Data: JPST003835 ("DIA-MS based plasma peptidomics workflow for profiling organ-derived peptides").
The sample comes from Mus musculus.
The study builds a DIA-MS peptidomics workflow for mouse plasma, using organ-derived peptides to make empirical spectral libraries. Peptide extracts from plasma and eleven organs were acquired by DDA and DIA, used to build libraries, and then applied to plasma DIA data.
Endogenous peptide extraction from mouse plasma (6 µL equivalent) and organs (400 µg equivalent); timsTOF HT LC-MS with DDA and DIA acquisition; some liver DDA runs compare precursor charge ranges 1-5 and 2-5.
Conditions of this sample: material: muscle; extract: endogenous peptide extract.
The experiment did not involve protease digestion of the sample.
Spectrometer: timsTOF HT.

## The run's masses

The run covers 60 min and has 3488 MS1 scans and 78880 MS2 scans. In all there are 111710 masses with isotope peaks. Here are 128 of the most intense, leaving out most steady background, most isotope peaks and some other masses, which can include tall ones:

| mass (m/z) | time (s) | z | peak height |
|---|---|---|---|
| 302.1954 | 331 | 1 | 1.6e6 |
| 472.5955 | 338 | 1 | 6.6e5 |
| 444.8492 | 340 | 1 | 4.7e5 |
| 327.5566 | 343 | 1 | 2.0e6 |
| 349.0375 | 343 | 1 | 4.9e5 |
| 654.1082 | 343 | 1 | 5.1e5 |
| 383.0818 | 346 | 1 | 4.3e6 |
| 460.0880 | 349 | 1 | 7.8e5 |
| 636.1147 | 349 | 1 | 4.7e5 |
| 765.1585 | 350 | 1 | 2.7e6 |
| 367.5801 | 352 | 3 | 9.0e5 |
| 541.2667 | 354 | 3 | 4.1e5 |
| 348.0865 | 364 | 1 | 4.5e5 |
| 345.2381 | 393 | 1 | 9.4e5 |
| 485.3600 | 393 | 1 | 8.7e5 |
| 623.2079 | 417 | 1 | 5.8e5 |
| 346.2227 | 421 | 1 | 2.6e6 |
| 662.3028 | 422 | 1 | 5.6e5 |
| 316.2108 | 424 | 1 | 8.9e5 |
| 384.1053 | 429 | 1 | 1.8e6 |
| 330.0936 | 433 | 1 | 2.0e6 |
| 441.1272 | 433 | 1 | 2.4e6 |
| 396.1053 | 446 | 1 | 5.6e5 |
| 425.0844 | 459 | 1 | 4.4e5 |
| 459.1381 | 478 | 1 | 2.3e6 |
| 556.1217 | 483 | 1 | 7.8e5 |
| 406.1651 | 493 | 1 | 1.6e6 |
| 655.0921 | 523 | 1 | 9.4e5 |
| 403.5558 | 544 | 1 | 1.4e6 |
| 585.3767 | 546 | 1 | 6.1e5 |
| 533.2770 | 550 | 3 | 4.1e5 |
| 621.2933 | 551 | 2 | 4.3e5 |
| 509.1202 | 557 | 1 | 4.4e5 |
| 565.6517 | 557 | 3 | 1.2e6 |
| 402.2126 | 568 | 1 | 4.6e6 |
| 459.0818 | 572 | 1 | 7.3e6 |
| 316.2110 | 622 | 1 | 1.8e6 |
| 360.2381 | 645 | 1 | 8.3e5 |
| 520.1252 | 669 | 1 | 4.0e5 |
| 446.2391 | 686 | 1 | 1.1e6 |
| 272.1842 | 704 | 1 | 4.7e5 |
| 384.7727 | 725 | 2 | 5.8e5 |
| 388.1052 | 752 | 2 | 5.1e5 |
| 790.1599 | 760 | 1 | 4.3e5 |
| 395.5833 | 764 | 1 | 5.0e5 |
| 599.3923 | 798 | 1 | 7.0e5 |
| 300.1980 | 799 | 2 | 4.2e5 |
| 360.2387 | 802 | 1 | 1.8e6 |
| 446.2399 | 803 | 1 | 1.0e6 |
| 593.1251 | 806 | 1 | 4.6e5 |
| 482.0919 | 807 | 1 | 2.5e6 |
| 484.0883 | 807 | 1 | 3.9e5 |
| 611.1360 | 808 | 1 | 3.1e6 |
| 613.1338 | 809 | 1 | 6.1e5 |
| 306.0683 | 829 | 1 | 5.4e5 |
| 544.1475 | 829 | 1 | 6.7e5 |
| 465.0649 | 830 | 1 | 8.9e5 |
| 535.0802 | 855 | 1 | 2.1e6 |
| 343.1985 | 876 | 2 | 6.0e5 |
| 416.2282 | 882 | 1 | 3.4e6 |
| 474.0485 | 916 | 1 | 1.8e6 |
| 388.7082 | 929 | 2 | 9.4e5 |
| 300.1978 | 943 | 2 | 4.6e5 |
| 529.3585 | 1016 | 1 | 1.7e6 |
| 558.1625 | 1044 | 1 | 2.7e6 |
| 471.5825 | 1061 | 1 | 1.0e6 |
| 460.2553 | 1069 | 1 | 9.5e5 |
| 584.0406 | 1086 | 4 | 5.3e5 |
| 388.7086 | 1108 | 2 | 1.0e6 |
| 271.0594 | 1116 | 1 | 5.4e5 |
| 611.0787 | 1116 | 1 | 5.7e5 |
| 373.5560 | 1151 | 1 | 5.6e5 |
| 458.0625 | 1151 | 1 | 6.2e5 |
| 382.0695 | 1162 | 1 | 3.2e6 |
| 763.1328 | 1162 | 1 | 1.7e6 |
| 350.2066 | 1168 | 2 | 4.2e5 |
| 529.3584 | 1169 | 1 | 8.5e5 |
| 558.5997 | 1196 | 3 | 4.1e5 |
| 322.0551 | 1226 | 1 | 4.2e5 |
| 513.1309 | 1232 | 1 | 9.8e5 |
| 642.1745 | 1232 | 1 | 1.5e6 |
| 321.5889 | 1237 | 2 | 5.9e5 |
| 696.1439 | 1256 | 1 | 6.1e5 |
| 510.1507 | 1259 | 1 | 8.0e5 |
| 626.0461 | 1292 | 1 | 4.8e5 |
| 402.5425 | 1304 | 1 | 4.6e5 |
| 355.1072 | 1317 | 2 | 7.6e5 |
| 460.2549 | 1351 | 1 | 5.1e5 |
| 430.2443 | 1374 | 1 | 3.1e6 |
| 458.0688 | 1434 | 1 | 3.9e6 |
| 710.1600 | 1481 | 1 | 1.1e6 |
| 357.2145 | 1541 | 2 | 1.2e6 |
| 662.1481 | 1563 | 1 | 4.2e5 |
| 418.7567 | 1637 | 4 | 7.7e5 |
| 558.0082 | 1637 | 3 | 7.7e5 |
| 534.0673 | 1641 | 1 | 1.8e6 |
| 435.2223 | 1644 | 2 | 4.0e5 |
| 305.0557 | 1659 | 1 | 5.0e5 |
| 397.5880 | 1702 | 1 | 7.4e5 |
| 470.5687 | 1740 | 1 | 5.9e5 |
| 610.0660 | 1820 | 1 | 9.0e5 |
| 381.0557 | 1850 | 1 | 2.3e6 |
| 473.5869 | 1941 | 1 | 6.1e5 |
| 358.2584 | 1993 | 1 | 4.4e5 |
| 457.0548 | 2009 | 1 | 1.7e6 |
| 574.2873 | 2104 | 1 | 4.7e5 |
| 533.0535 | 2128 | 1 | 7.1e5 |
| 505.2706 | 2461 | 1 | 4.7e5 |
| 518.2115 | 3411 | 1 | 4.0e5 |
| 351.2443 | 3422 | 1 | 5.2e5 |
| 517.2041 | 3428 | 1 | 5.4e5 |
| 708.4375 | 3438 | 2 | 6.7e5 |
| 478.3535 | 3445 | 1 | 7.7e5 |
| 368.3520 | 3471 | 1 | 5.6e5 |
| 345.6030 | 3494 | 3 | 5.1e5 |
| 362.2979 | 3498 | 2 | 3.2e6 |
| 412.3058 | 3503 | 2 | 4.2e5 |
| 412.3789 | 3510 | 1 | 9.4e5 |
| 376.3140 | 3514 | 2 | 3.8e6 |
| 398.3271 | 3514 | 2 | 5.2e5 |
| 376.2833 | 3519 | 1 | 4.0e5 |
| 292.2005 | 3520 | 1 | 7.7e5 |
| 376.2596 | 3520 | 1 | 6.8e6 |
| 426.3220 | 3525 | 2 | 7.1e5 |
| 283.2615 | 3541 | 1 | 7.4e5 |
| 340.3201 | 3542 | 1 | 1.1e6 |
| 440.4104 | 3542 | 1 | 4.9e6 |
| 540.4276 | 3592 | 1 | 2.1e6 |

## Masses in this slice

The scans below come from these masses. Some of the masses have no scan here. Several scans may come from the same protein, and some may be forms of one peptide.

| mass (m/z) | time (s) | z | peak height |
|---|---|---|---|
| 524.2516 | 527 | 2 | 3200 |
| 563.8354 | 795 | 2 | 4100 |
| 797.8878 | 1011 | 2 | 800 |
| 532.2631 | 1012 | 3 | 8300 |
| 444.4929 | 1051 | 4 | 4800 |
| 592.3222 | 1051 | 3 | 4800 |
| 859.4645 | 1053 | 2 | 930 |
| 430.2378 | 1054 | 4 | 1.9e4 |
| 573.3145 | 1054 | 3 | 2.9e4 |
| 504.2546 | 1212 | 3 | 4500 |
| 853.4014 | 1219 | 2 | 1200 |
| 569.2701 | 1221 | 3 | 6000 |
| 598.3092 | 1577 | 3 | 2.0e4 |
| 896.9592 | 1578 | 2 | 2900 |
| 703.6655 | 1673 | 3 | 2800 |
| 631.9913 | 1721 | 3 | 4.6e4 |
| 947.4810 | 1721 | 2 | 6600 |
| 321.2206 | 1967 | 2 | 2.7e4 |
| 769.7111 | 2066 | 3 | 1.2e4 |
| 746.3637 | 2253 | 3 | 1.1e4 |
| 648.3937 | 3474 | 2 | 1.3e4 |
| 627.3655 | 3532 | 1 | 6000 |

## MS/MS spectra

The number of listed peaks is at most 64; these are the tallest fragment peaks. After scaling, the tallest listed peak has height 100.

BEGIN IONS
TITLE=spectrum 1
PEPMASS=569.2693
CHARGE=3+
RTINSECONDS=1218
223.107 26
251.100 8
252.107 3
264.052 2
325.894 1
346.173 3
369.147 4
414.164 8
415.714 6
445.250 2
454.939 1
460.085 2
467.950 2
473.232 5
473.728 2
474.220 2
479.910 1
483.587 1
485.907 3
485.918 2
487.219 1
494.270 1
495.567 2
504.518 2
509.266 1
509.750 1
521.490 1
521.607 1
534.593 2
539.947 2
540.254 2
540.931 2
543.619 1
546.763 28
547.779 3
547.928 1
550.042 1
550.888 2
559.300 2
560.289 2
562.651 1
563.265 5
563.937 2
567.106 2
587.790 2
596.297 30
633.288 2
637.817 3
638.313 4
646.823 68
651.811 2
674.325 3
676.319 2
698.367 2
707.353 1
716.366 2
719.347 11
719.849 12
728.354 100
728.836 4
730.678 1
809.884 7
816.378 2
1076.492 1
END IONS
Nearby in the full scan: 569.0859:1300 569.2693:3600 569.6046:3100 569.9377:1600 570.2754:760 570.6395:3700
Labelled peaks: y12++ 728.354, y11++ 646.823, y10++ 596.297, y9++ 546.763, a2 223.107, y12-NH3++ 719.849, y12-H2O++ 719.347, b2 251.100, b3 414.164, y13++ 809.884, y7++ 415.714, y8++ 473.232, parent-H2O+++ 563.265, y11-NH3++ 638.313, y6 674.325, y11-H2O++ 637.817, y12+++ 485.907, y5 559.300, y4 445.250, y10-NH3++ 587.790
Candidate peptides:
  SYYTVFDRDNNRVG - 99%
Protein: Cathepsin D (Ctsd, P18242)

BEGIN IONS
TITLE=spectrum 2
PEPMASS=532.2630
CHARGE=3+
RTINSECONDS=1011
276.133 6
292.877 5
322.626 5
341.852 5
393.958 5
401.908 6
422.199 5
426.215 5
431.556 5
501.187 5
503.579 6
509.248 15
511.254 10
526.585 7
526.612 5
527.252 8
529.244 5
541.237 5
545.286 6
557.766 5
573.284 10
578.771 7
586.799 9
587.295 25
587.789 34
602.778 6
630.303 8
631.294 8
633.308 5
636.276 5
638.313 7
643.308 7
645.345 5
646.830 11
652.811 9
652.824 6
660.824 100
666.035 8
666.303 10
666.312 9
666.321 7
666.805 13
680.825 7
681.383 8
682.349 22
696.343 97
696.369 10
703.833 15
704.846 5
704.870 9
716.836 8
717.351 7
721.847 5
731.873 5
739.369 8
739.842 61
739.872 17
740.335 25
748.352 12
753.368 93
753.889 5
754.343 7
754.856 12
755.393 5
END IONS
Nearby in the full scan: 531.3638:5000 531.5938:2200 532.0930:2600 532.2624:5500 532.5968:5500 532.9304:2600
Labelled peaks: b11++ 660.824, b12++ 696.343, b13++ 753.368, y13-NH3++ 739.842, b10++ 587.295, b8++ 509.248, y13++ 748.352, y12-NH3++ 666.312, parent-NH3+++ 526.585, b10-NH3++ 578.771, int. GFA 276.133, b5 633.308, y4 422.199
Candidate peptides:
  VFDRDNNRVGFANA - 99%
Protein: Cathepsin D (Ctsd, P18242)

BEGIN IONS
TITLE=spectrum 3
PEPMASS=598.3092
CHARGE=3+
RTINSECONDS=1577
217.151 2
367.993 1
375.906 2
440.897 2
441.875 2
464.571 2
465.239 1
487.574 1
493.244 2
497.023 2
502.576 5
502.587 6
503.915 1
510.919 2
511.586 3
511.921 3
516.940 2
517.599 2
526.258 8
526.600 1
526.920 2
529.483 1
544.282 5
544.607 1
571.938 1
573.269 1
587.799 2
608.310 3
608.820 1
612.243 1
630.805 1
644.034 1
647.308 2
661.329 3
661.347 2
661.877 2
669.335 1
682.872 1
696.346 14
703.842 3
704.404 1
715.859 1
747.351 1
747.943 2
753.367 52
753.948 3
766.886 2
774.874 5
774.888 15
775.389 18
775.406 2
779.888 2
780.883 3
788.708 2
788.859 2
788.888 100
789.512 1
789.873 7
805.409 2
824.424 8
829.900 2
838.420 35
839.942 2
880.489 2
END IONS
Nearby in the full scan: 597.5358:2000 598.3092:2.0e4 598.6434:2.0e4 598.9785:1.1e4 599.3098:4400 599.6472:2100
Labelled peaks: b14++ 788.888, b13++ 753.367, b15++ 838.420, b12++ 696.346, b14-H2O++ 779.888, b15-NH3++ 829.900
Candidate peptides:
  VFDRDNNRVGFANAVV - 90%
Protein: Cathepsin D (Ctsd, P18242)

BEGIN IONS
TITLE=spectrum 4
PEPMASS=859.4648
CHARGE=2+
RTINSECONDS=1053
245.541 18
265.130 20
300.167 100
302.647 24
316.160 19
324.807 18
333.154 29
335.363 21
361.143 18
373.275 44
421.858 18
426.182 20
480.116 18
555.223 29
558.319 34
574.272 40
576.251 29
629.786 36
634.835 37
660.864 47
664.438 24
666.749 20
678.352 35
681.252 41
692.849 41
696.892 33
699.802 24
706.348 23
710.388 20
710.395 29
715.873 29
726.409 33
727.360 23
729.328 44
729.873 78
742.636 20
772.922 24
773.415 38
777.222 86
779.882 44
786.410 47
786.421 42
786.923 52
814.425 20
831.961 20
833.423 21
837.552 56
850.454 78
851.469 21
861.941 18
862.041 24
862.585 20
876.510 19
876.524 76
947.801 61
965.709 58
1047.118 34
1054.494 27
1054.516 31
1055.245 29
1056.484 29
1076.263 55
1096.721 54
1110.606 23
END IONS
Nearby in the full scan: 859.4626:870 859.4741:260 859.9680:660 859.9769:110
Labelled peaks: b3 300.167, b12++ 729.873, parent-H2O++ 850.454, y7 876.524, b13++ 786.410, y3 373.275, b5-H2O 574.272, b9 1054.494, y5 664.438
Candidate peptides:
  GKNYELHPDKYILK - 80%
Protein: Cathepsin D (Ctsd, P18242), if the peptide is right

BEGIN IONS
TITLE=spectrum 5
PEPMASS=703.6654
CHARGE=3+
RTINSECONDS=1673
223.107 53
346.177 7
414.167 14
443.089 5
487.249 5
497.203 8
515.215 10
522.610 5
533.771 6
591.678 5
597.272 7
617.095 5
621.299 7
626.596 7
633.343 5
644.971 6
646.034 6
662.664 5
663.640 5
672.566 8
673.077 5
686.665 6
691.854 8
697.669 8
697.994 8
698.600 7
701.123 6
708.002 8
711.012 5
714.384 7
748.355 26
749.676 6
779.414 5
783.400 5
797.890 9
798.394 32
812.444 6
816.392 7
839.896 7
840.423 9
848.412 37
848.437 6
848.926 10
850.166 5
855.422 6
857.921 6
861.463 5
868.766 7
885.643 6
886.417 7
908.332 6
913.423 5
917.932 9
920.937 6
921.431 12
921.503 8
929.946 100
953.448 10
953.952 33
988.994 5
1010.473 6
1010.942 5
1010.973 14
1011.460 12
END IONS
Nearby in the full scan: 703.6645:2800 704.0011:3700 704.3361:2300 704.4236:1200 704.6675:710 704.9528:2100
Against scan 1, the neutral mass is about 403.19 Da heavier. Recurring here: that scan's b3. Moved by the same mass, divided by the ion's charge: scan 1's y4 to 848.437 (y8 here), y9++ to 748.355 (y13++ here), y10++ to 797.890 (y14++ here), y11++ to 848.412 (y15++ here), y12++ to 929.946 (y16++ here).
Labelled peaks: y16++ 929.946, a2 223.107, y15++ 848.412, y13++ 748.355, b3 414.167, y16-NH3++ 921.431, b4 515.215, b16++ 953.448, y14++ 797.890, b15++ 917.932, parent-H2O+++ 697.669, parent-NH3+++ 697.994, b4-H2O 497.203, y15-NH3++ 839.896, y16-H2O++ 920.937, y8 848.437, b17++ 1010.473
Candidate peptides:
  SYYTVFDRDNNRVGFANA - 99%
Protein: Cathepsin D (Ctsd, P18242)

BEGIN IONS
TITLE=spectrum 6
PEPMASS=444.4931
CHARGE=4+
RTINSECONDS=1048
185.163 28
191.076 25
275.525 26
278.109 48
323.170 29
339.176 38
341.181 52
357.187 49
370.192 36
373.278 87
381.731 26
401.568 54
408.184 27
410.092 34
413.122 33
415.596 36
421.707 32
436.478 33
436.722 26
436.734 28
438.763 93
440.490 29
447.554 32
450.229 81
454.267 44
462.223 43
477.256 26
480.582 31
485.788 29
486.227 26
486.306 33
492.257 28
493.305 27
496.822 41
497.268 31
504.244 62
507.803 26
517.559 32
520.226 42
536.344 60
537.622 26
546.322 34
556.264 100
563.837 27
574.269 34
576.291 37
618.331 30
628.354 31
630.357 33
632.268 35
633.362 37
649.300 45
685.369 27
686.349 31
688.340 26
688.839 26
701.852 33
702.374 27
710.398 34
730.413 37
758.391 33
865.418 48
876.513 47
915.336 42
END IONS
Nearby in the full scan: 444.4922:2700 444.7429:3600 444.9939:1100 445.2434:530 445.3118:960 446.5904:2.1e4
Labelled peaks: b10++ 556.264, y7++ 438.763, y3 373.278, b8++ 450.229, int. PDKY 504.244, y4 536.344, int. PDK 341.181, b4 357.187, y7 876.513, b6 649.300, b4-H2O 339.176, int. PDKYIL 730.413, b6-NH3 632.268, b12++ 701.852, b13++ 758.391, y10++ 628.354, y9++ 563.837, y6-NH3++ 381.731
Candidate peptides:
  GGKNYELHPDKYILK - 99%
Protein: Cathepsin D (Ctsd, P18242)

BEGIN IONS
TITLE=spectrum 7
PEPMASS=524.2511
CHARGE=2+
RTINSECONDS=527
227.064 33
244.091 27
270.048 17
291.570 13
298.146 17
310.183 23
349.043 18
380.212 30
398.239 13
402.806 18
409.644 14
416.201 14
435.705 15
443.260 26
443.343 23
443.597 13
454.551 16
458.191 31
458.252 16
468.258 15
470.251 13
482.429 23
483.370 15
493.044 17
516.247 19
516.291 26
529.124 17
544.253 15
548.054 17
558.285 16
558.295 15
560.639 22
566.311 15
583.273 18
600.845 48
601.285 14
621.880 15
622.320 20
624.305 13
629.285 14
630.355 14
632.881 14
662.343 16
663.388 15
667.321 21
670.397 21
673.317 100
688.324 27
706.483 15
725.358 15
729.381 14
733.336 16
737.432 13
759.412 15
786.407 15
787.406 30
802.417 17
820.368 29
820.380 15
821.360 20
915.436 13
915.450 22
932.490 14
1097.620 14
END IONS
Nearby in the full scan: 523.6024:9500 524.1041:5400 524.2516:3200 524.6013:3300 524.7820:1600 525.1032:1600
Labelled peaks: b7 673.317, y7 820.368, y2-H2O 244.091, b5 443.260, b6 558.285, y6 733.336, b8 786.407, b9 915.436
Candidate peptides:
  GGLSKDDIEN - 99%
Protein: Stress-70 protein, mitochondrial (Hspa9, P38647)

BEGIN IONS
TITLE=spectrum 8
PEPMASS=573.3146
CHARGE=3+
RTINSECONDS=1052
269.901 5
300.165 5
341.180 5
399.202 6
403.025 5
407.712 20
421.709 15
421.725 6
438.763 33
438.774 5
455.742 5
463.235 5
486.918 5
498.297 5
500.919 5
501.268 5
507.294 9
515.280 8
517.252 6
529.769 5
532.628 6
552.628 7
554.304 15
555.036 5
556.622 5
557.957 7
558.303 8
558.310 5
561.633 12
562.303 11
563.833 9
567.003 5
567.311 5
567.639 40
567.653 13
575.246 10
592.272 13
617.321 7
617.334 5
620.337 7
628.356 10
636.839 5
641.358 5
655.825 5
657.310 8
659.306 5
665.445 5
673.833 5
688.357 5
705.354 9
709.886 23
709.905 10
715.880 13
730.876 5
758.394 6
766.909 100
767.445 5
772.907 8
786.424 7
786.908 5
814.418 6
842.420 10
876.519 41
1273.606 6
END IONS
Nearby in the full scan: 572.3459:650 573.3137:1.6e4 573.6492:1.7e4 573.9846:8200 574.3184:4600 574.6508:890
Against scan 6, the neutral mass is about 57.02 Da lighter. Shared peaks include that scan's y7, y7++, y9++ and y10++. Shifted by that mass, divided by the ion's charge: that scan's b4 to 300.165 (b3 here), b6 to 592.272 (b5 here), b8++ to 421.709 (b7++ here).
Labelled peaks: y12++ 766.909, y7 876.519, parent-NH3+++ 567.639, y7++ 438.763, y11++ 709.886, y13+++ 554.304, b7++ 421.709, b5 592.272, y10++ 628.356, b7 842.420, b5-NH3 575.246, b6 705.354, y9++ 563.833, y8++ 507.294, b13++ 786.424, y12-NH3++ 758.394, a7 814.418, b4 463.235, b3 300.165, int. PDK 341.180, parent-H2O+++ 567.311
Candidate peptides:
  GKNYELHPDKYILK - 99%
Protein: Cathepsin D (Ctsd, P18242)

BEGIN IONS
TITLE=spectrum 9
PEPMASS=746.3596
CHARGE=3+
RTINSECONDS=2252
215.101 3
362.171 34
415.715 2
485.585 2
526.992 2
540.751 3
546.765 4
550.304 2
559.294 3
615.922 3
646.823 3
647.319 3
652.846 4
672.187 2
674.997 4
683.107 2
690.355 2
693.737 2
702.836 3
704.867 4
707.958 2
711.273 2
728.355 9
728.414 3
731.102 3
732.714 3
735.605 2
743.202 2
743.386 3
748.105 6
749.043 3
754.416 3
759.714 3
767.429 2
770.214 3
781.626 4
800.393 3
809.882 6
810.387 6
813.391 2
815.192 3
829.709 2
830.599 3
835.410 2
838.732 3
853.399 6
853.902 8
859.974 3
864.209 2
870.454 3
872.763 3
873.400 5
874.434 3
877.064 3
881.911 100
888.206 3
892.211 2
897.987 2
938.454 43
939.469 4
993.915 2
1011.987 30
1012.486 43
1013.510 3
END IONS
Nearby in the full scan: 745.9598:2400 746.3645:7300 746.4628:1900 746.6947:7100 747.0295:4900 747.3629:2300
Compared with scan 1, the neutral mass is about 531.27 Da heavier. Shared peaks include that scan's y5, y7++, y9++, y11++, y12++ and y13++.
Labelled peaks: y15++ 881.911, y16++ 938.454, y17++ isotope 1012.486, b3 362.171, y17++ 1011.987, y12++ 728.355, y14++ isotope 853.902, y13++ isotope 810.387, y14++ 853.399, y13++ 809.882, y15-NH3++ 873.400, y9++ 546.765, y17+++ 674.997, y11++ isotope 647.319, b2 215.101, y5 559.294, y11++ 646.823, y7++ 415.715, y7-NH3 813.391
Candidate peptides:
  DVFIGSYYTVFDRDNNRVG - 99%
Protein: Cathepsin D (Ctsd, P18242)

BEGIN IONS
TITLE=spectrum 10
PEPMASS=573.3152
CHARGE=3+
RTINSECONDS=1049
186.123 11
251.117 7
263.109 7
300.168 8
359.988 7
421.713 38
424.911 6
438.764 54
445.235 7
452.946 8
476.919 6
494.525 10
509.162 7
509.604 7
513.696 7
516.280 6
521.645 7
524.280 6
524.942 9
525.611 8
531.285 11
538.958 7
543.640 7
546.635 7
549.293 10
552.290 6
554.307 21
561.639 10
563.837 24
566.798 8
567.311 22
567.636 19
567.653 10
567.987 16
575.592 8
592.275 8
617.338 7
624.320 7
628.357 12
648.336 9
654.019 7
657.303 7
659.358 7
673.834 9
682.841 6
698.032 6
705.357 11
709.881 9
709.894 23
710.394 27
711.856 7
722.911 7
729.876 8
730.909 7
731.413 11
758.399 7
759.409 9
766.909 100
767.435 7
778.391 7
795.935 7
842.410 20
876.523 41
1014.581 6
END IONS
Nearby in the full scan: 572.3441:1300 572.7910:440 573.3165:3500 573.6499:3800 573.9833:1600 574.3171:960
The same precursor as scan 8 and at about the same time. Shared peaks include that scan's b7++, y7, y7++, y9++, y10++, y11++, y12++ and y13+++.
Labelled peaks: y12++ 766.909, y7++ 438.764, y7 876.523, b7++ 421.713, y9++ 563.837, parent-H2O+++ 567.311, y13+++ 554.307, b7 842.410, parent-NH3+++ 567.636, y10++ 628.357, b2 186.123, b6 705.357, y11++ 709.881, b12++ 729.876, b5 592.275, b3 300.168, y12-NH3++ 758.399
Candidate peptides:
  GKNYELHPDKYILK - 99%
Protein: Cathepsin D (Ctsd, P18242)

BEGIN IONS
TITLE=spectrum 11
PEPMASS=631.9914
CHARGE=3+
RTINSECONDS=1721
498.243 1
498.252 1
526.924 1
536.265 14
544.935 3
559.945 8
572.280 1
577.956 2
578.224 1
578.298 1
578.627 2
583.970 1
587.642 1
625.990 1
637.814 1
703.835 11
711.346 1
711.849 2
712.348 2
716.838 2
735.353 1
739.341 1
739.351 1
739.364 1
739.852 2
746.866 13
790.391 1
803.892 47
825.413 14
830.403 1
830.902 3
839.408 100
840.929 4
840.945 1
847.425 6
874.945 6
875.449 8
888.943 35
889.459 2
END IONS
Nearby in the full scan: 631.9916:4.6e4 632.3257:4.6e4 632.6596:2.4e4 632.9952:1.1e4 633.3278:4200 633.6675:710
Compared with scan 3, this peptide measures about 101.05 Da heavier. Moved by the same mass, divided by the ion's charge: that scan's b12++ to 746.866 (b13++ here), b13++ to 803.892 (b14++ here), b14++ to 839.408 (b15++ here), b15++ to 888.943 (b16++ here).
Labelled peaks: b15++ 839.408, b14++ 803.892, b16++ 888.943, b13++ 746.866, y15++ 847.425, b15-NH3++ 830.902, b12++ 2nd isotope 712.348, b12++ isotope 711.849, b11++ 637.814, b15-H2O++ 830.403, b12++ 711.346, parent-H2O+++ 625.990
Candidate peptides:
  TVFDRDNNRVGFANAVV - 90%
Protein: Cathepsin D (Ctsd, P18242)

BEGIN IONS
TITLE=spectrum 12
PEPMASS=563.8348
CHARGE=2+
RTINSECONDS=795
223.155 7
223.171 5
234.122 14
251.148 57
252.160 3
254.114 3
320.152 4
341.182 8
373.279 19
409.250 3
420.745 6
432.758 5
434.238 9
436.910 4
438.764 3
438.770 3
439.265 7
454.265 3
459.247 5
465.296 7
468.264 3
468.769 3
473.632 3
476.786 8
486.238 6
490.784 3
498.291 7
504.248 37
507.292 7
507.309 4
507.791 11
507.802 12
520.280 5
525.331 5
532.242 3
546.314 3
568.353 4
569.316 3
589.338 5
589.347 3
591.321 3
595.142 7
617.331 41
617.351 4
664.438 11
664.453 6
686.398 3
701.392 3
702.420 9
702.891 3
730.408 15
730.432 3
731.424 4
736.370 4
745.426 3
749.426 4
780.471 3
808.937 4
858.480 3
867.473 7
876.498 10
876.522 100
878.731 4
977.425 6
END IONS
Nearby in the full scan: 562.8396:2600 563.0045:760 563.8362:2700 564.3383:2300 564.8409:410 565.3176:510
Compared with scan 8, this peptide measures about 591.27 Da lighter. The peaks in common include that scan's y7, y7++ and y8++. Moved by the same mass, divided by the ion's charge: scan 8's b7 to 251.148 (b2 here), b13++ to 490.784 (b8++ here).
Labelled peaks: y7 876.522, b2 251.148, int. PDKYI 617.331, int. PDKY 504.248, y3 373.279, int. PDKYIL 730.408, y5 664.438, b7++ 434.238, int. PDK 341.182, b7 867.473, y8++ 507.292, a2 223.155, y8-H2O++ 498.291, b6-H2O 736.370, b5 591.321, y7++ 438.764, b8++ 490.784
Candidate peptides:
  LHPDKYILK - 99%
Protein: Cathepsin D (Ctsd, P18242)

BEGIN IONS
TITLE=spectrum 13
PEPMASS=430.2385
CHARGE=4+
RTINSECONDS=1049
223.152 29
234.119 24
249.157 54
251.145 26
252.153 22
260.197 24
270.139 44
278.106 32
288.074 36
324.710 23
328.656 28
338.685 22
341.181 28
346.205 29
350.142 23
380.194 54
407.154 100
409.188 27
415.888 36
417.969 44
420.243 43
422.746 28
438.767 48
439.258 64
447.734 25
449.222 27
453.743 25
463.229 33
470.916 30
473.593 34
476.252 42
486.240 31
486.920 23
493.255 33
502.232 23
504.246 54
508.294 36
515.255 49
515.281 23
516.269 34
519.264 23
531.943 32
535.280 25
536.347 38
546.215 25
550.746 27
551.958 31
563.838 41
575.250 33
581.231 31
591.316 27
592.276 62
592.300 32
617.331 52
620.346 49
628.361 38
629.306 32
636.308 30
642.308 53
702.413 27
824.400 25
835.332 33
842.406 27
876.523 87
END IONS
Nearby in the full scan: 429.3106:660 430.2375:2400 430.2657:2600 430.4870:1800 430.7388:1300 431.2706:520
The same neutral mass as scan 10, at another charge and at about the same time. Recurring here: scan 10's b5, b7, y7, y7++, y9++ and y10++.
Labelled peaks: y7 876.523, b5 592.276, int. ELH 380.194, int. PDKY 504.246, int. PDKYI 617.331, y7++ 438.767, y9++ 563.838, y4 536.347, y10++ 628.361, y11+++ 473.593, b4 463.229, b5-NH3 575.250, int. PDK 341.181, b7 842.406, b11+++ 449.222, b7-H2O 824.400, y2 260.197, b12+++ 486.920
Candidate peptides:
  GKNYELHPDKYILK - 99%
Protein: Cathepsin D (Ctsd, P18242)

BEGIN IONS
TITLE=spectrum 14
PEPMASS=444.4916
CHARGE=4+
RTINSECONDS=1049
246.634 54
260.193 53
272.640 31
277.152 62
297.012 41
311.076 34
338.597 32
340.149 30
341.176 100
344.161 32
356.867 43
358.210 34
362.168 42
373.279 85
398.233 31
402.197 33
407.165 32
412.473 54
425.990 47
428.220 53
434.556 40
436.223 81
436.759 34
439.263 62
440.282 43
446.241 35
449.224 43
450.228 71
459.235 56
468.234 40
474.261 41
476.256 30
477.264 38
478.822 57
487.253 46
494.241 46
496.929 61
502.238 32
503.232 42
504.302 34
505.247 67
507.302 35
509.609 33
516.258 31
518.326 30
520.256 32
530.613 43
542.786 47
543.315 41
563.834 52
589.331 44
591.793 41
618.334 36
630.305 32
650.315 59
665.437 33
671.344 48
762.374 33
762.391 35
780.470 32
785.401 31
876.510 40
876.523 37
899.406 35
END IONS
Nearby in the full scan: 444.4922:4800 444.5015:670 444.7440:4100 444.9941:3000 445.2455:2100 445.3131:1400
Same precursor as scan 6 and at about the same time. Shared peaks include scan 6's b8++, y3, y7 and y9++.
Labelled peaks: y3 373.279, b8++ 450.228, y2 260.193, y9++ 563.834, b5-NH3 503.232, b12+++ 468.234, y7 876.523, y8++ 507.302, b7 762.374, b5-H2O 502.238, b5 520.256
Candidate peptides:
  GGKNYELHPDKYILK - 90%
Protein: Cathepsin D (Ctsd, P18242)

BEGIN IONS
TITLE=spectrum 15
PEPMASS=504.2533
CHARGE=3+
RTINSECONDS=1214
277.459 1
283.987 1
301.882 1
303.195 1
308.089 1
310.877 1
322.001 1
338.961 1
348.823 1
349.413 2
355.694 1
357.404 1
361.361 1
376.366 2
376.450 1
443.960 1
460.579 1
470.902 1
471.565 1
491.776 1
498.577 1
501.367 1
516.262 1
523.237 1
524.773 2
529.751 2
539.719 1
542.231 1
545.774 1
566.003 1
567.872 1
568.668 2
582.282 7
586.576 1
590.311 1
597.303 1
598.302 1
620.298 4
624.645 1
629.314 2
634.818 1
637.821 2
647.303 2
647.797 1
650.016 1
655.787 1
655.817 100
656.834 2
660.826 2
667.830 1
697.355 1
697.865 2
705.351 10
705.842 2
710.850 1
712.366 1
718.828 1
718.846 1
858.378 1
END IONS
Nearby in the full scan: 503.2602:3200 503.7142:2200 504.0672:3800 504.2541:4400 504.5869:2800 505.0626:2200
Labelled peaks: y11++ 655.817, y12++ 705.351, y10++ 582.282, b11++ 637.821, y9++ 524.773, y11-NH3++ 647.303, parent-NH3+++ 498.577
Candidate peptides:
  TVFDRDNNRVGFA - 90%
Protein: Cathepsin D (Ctsd, P18242)

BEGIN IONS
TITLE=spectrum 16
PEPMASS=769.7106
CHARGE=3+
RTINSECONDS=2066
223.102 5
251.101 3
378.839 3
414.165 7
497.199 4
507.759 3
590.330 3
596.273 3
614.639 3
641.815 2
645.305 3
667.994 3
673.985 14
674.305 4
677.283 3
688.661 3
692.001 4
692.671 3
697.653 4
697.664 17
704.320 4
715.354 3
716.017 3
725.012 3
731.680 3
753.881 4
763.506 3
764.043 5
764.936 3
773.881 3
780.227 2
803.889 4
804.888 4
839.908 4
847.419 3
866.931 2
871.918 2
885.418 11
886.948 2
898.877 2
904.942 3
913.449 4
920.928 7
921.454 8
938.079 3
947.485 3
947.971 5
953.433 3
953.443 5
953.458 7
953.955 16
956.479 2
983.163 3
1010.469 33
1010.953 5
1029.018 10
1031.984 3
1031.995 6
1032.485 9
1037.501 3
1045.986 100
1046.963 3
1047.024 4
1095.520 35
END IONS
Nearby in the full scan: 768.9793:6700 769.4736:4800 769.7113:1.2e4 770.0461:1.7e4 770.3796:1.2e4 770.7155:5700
Against scan 5, this peptide measures about 198.14 Da heavier. Shared peaks include scan 5's b3, b16++ and b17++. Shifted by that mass, divided by the ion's charge: scan 5's y13++ to 847.419 (y15++ here), y15++ to 947.485 (y17++ here), y16++ to 1029.018 (y18++ here).
Labelled peaks: b18++ 1045.986, b19++ 1095.520, b17++ 1010.469, y18++ 1029.018, b8 1032.485, b3 414.165, parent-NH3+++ 764.043, b16++ 953.443, b4-H2O 497.199, b2 251.101, y14++ 773.881, y15++ 847.419, b5-H2O 596.273, y17++ 947.485
Candidate peptides:
  SYYTVFDRDNNRVGFANAVV - 90%
Protein: Cathepsin D (Ctsd, P18242)

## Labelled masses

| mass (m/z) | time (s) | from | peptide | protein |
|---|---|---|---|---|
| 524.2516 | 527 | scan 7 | GGLSKDDIEN | Hspa9 |
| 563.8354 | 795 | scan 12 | LHPDKYILK | Ctsd |
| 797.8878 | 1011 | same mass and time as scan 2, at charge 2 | VFDRDNNRVGFANA | Ctsd |
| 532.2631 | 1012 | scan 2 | VFDRDNNRVGFANA | Ctsd |
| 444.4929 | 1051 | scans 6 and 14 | GGKNYELHPDKYILK | Ctsd |
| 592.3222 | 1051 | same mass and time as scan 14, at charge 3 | GGKNYELHPDKYILK | Ctsd |
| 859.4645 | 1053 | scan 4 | GKNYELHPDKYILK (uncertain) | Ctsd, if the peptide is right |
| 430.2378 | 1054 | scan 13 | GKNYELHPDKYILK | Ctsd |
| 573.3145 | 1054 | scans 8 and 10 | GKNYELHPDKYILK | Ctsd |
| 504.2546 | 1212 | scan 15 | TVFDRDNNRVGFA | Ctsd |
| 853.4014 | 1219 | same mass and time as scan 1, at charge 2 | SYYTVFDRDNNRVG | Ctsd |
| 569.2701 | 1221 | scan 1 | SYYTVFDRDNNRVG | Ctsd |
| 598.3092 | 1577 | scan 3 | VFDRDNNRVGFANAVV | Ctsd |
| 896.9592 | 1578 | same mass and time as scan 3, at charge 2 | VFDRDNNRVGFANAVV | Ctsd |
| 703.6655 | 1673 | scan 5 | SYYTVFDRDNNRVGFANA | Ctsd |
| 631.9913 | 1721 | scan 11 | TVFDRDNNRVGFANAVV | Ctsd |
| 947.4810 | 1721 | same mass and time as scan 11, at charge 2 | TVFDRDNNRVGFANAVV | Ctsd |
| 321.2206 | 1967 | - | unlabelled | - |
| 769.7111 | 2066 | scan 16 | SYYTVFDRDNNRVGFANAVV | Ctsd |
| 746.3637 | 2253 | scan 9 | DVFIGSYYTVFDRDNNRVG | Ctsd |
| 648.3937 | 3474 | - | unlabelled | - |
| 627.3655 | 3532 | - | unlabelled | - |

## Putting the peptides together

- Scans 1, 2, 3, 5, 6, 8, 9, 10, 11, 12, 13, 14, 15 and 16: 11 peptides of Cathepsin D (Ctsd, P18242). These scans cover residues 341-355 and 385-409 of its 410 residues. Scan 4 may belong here too.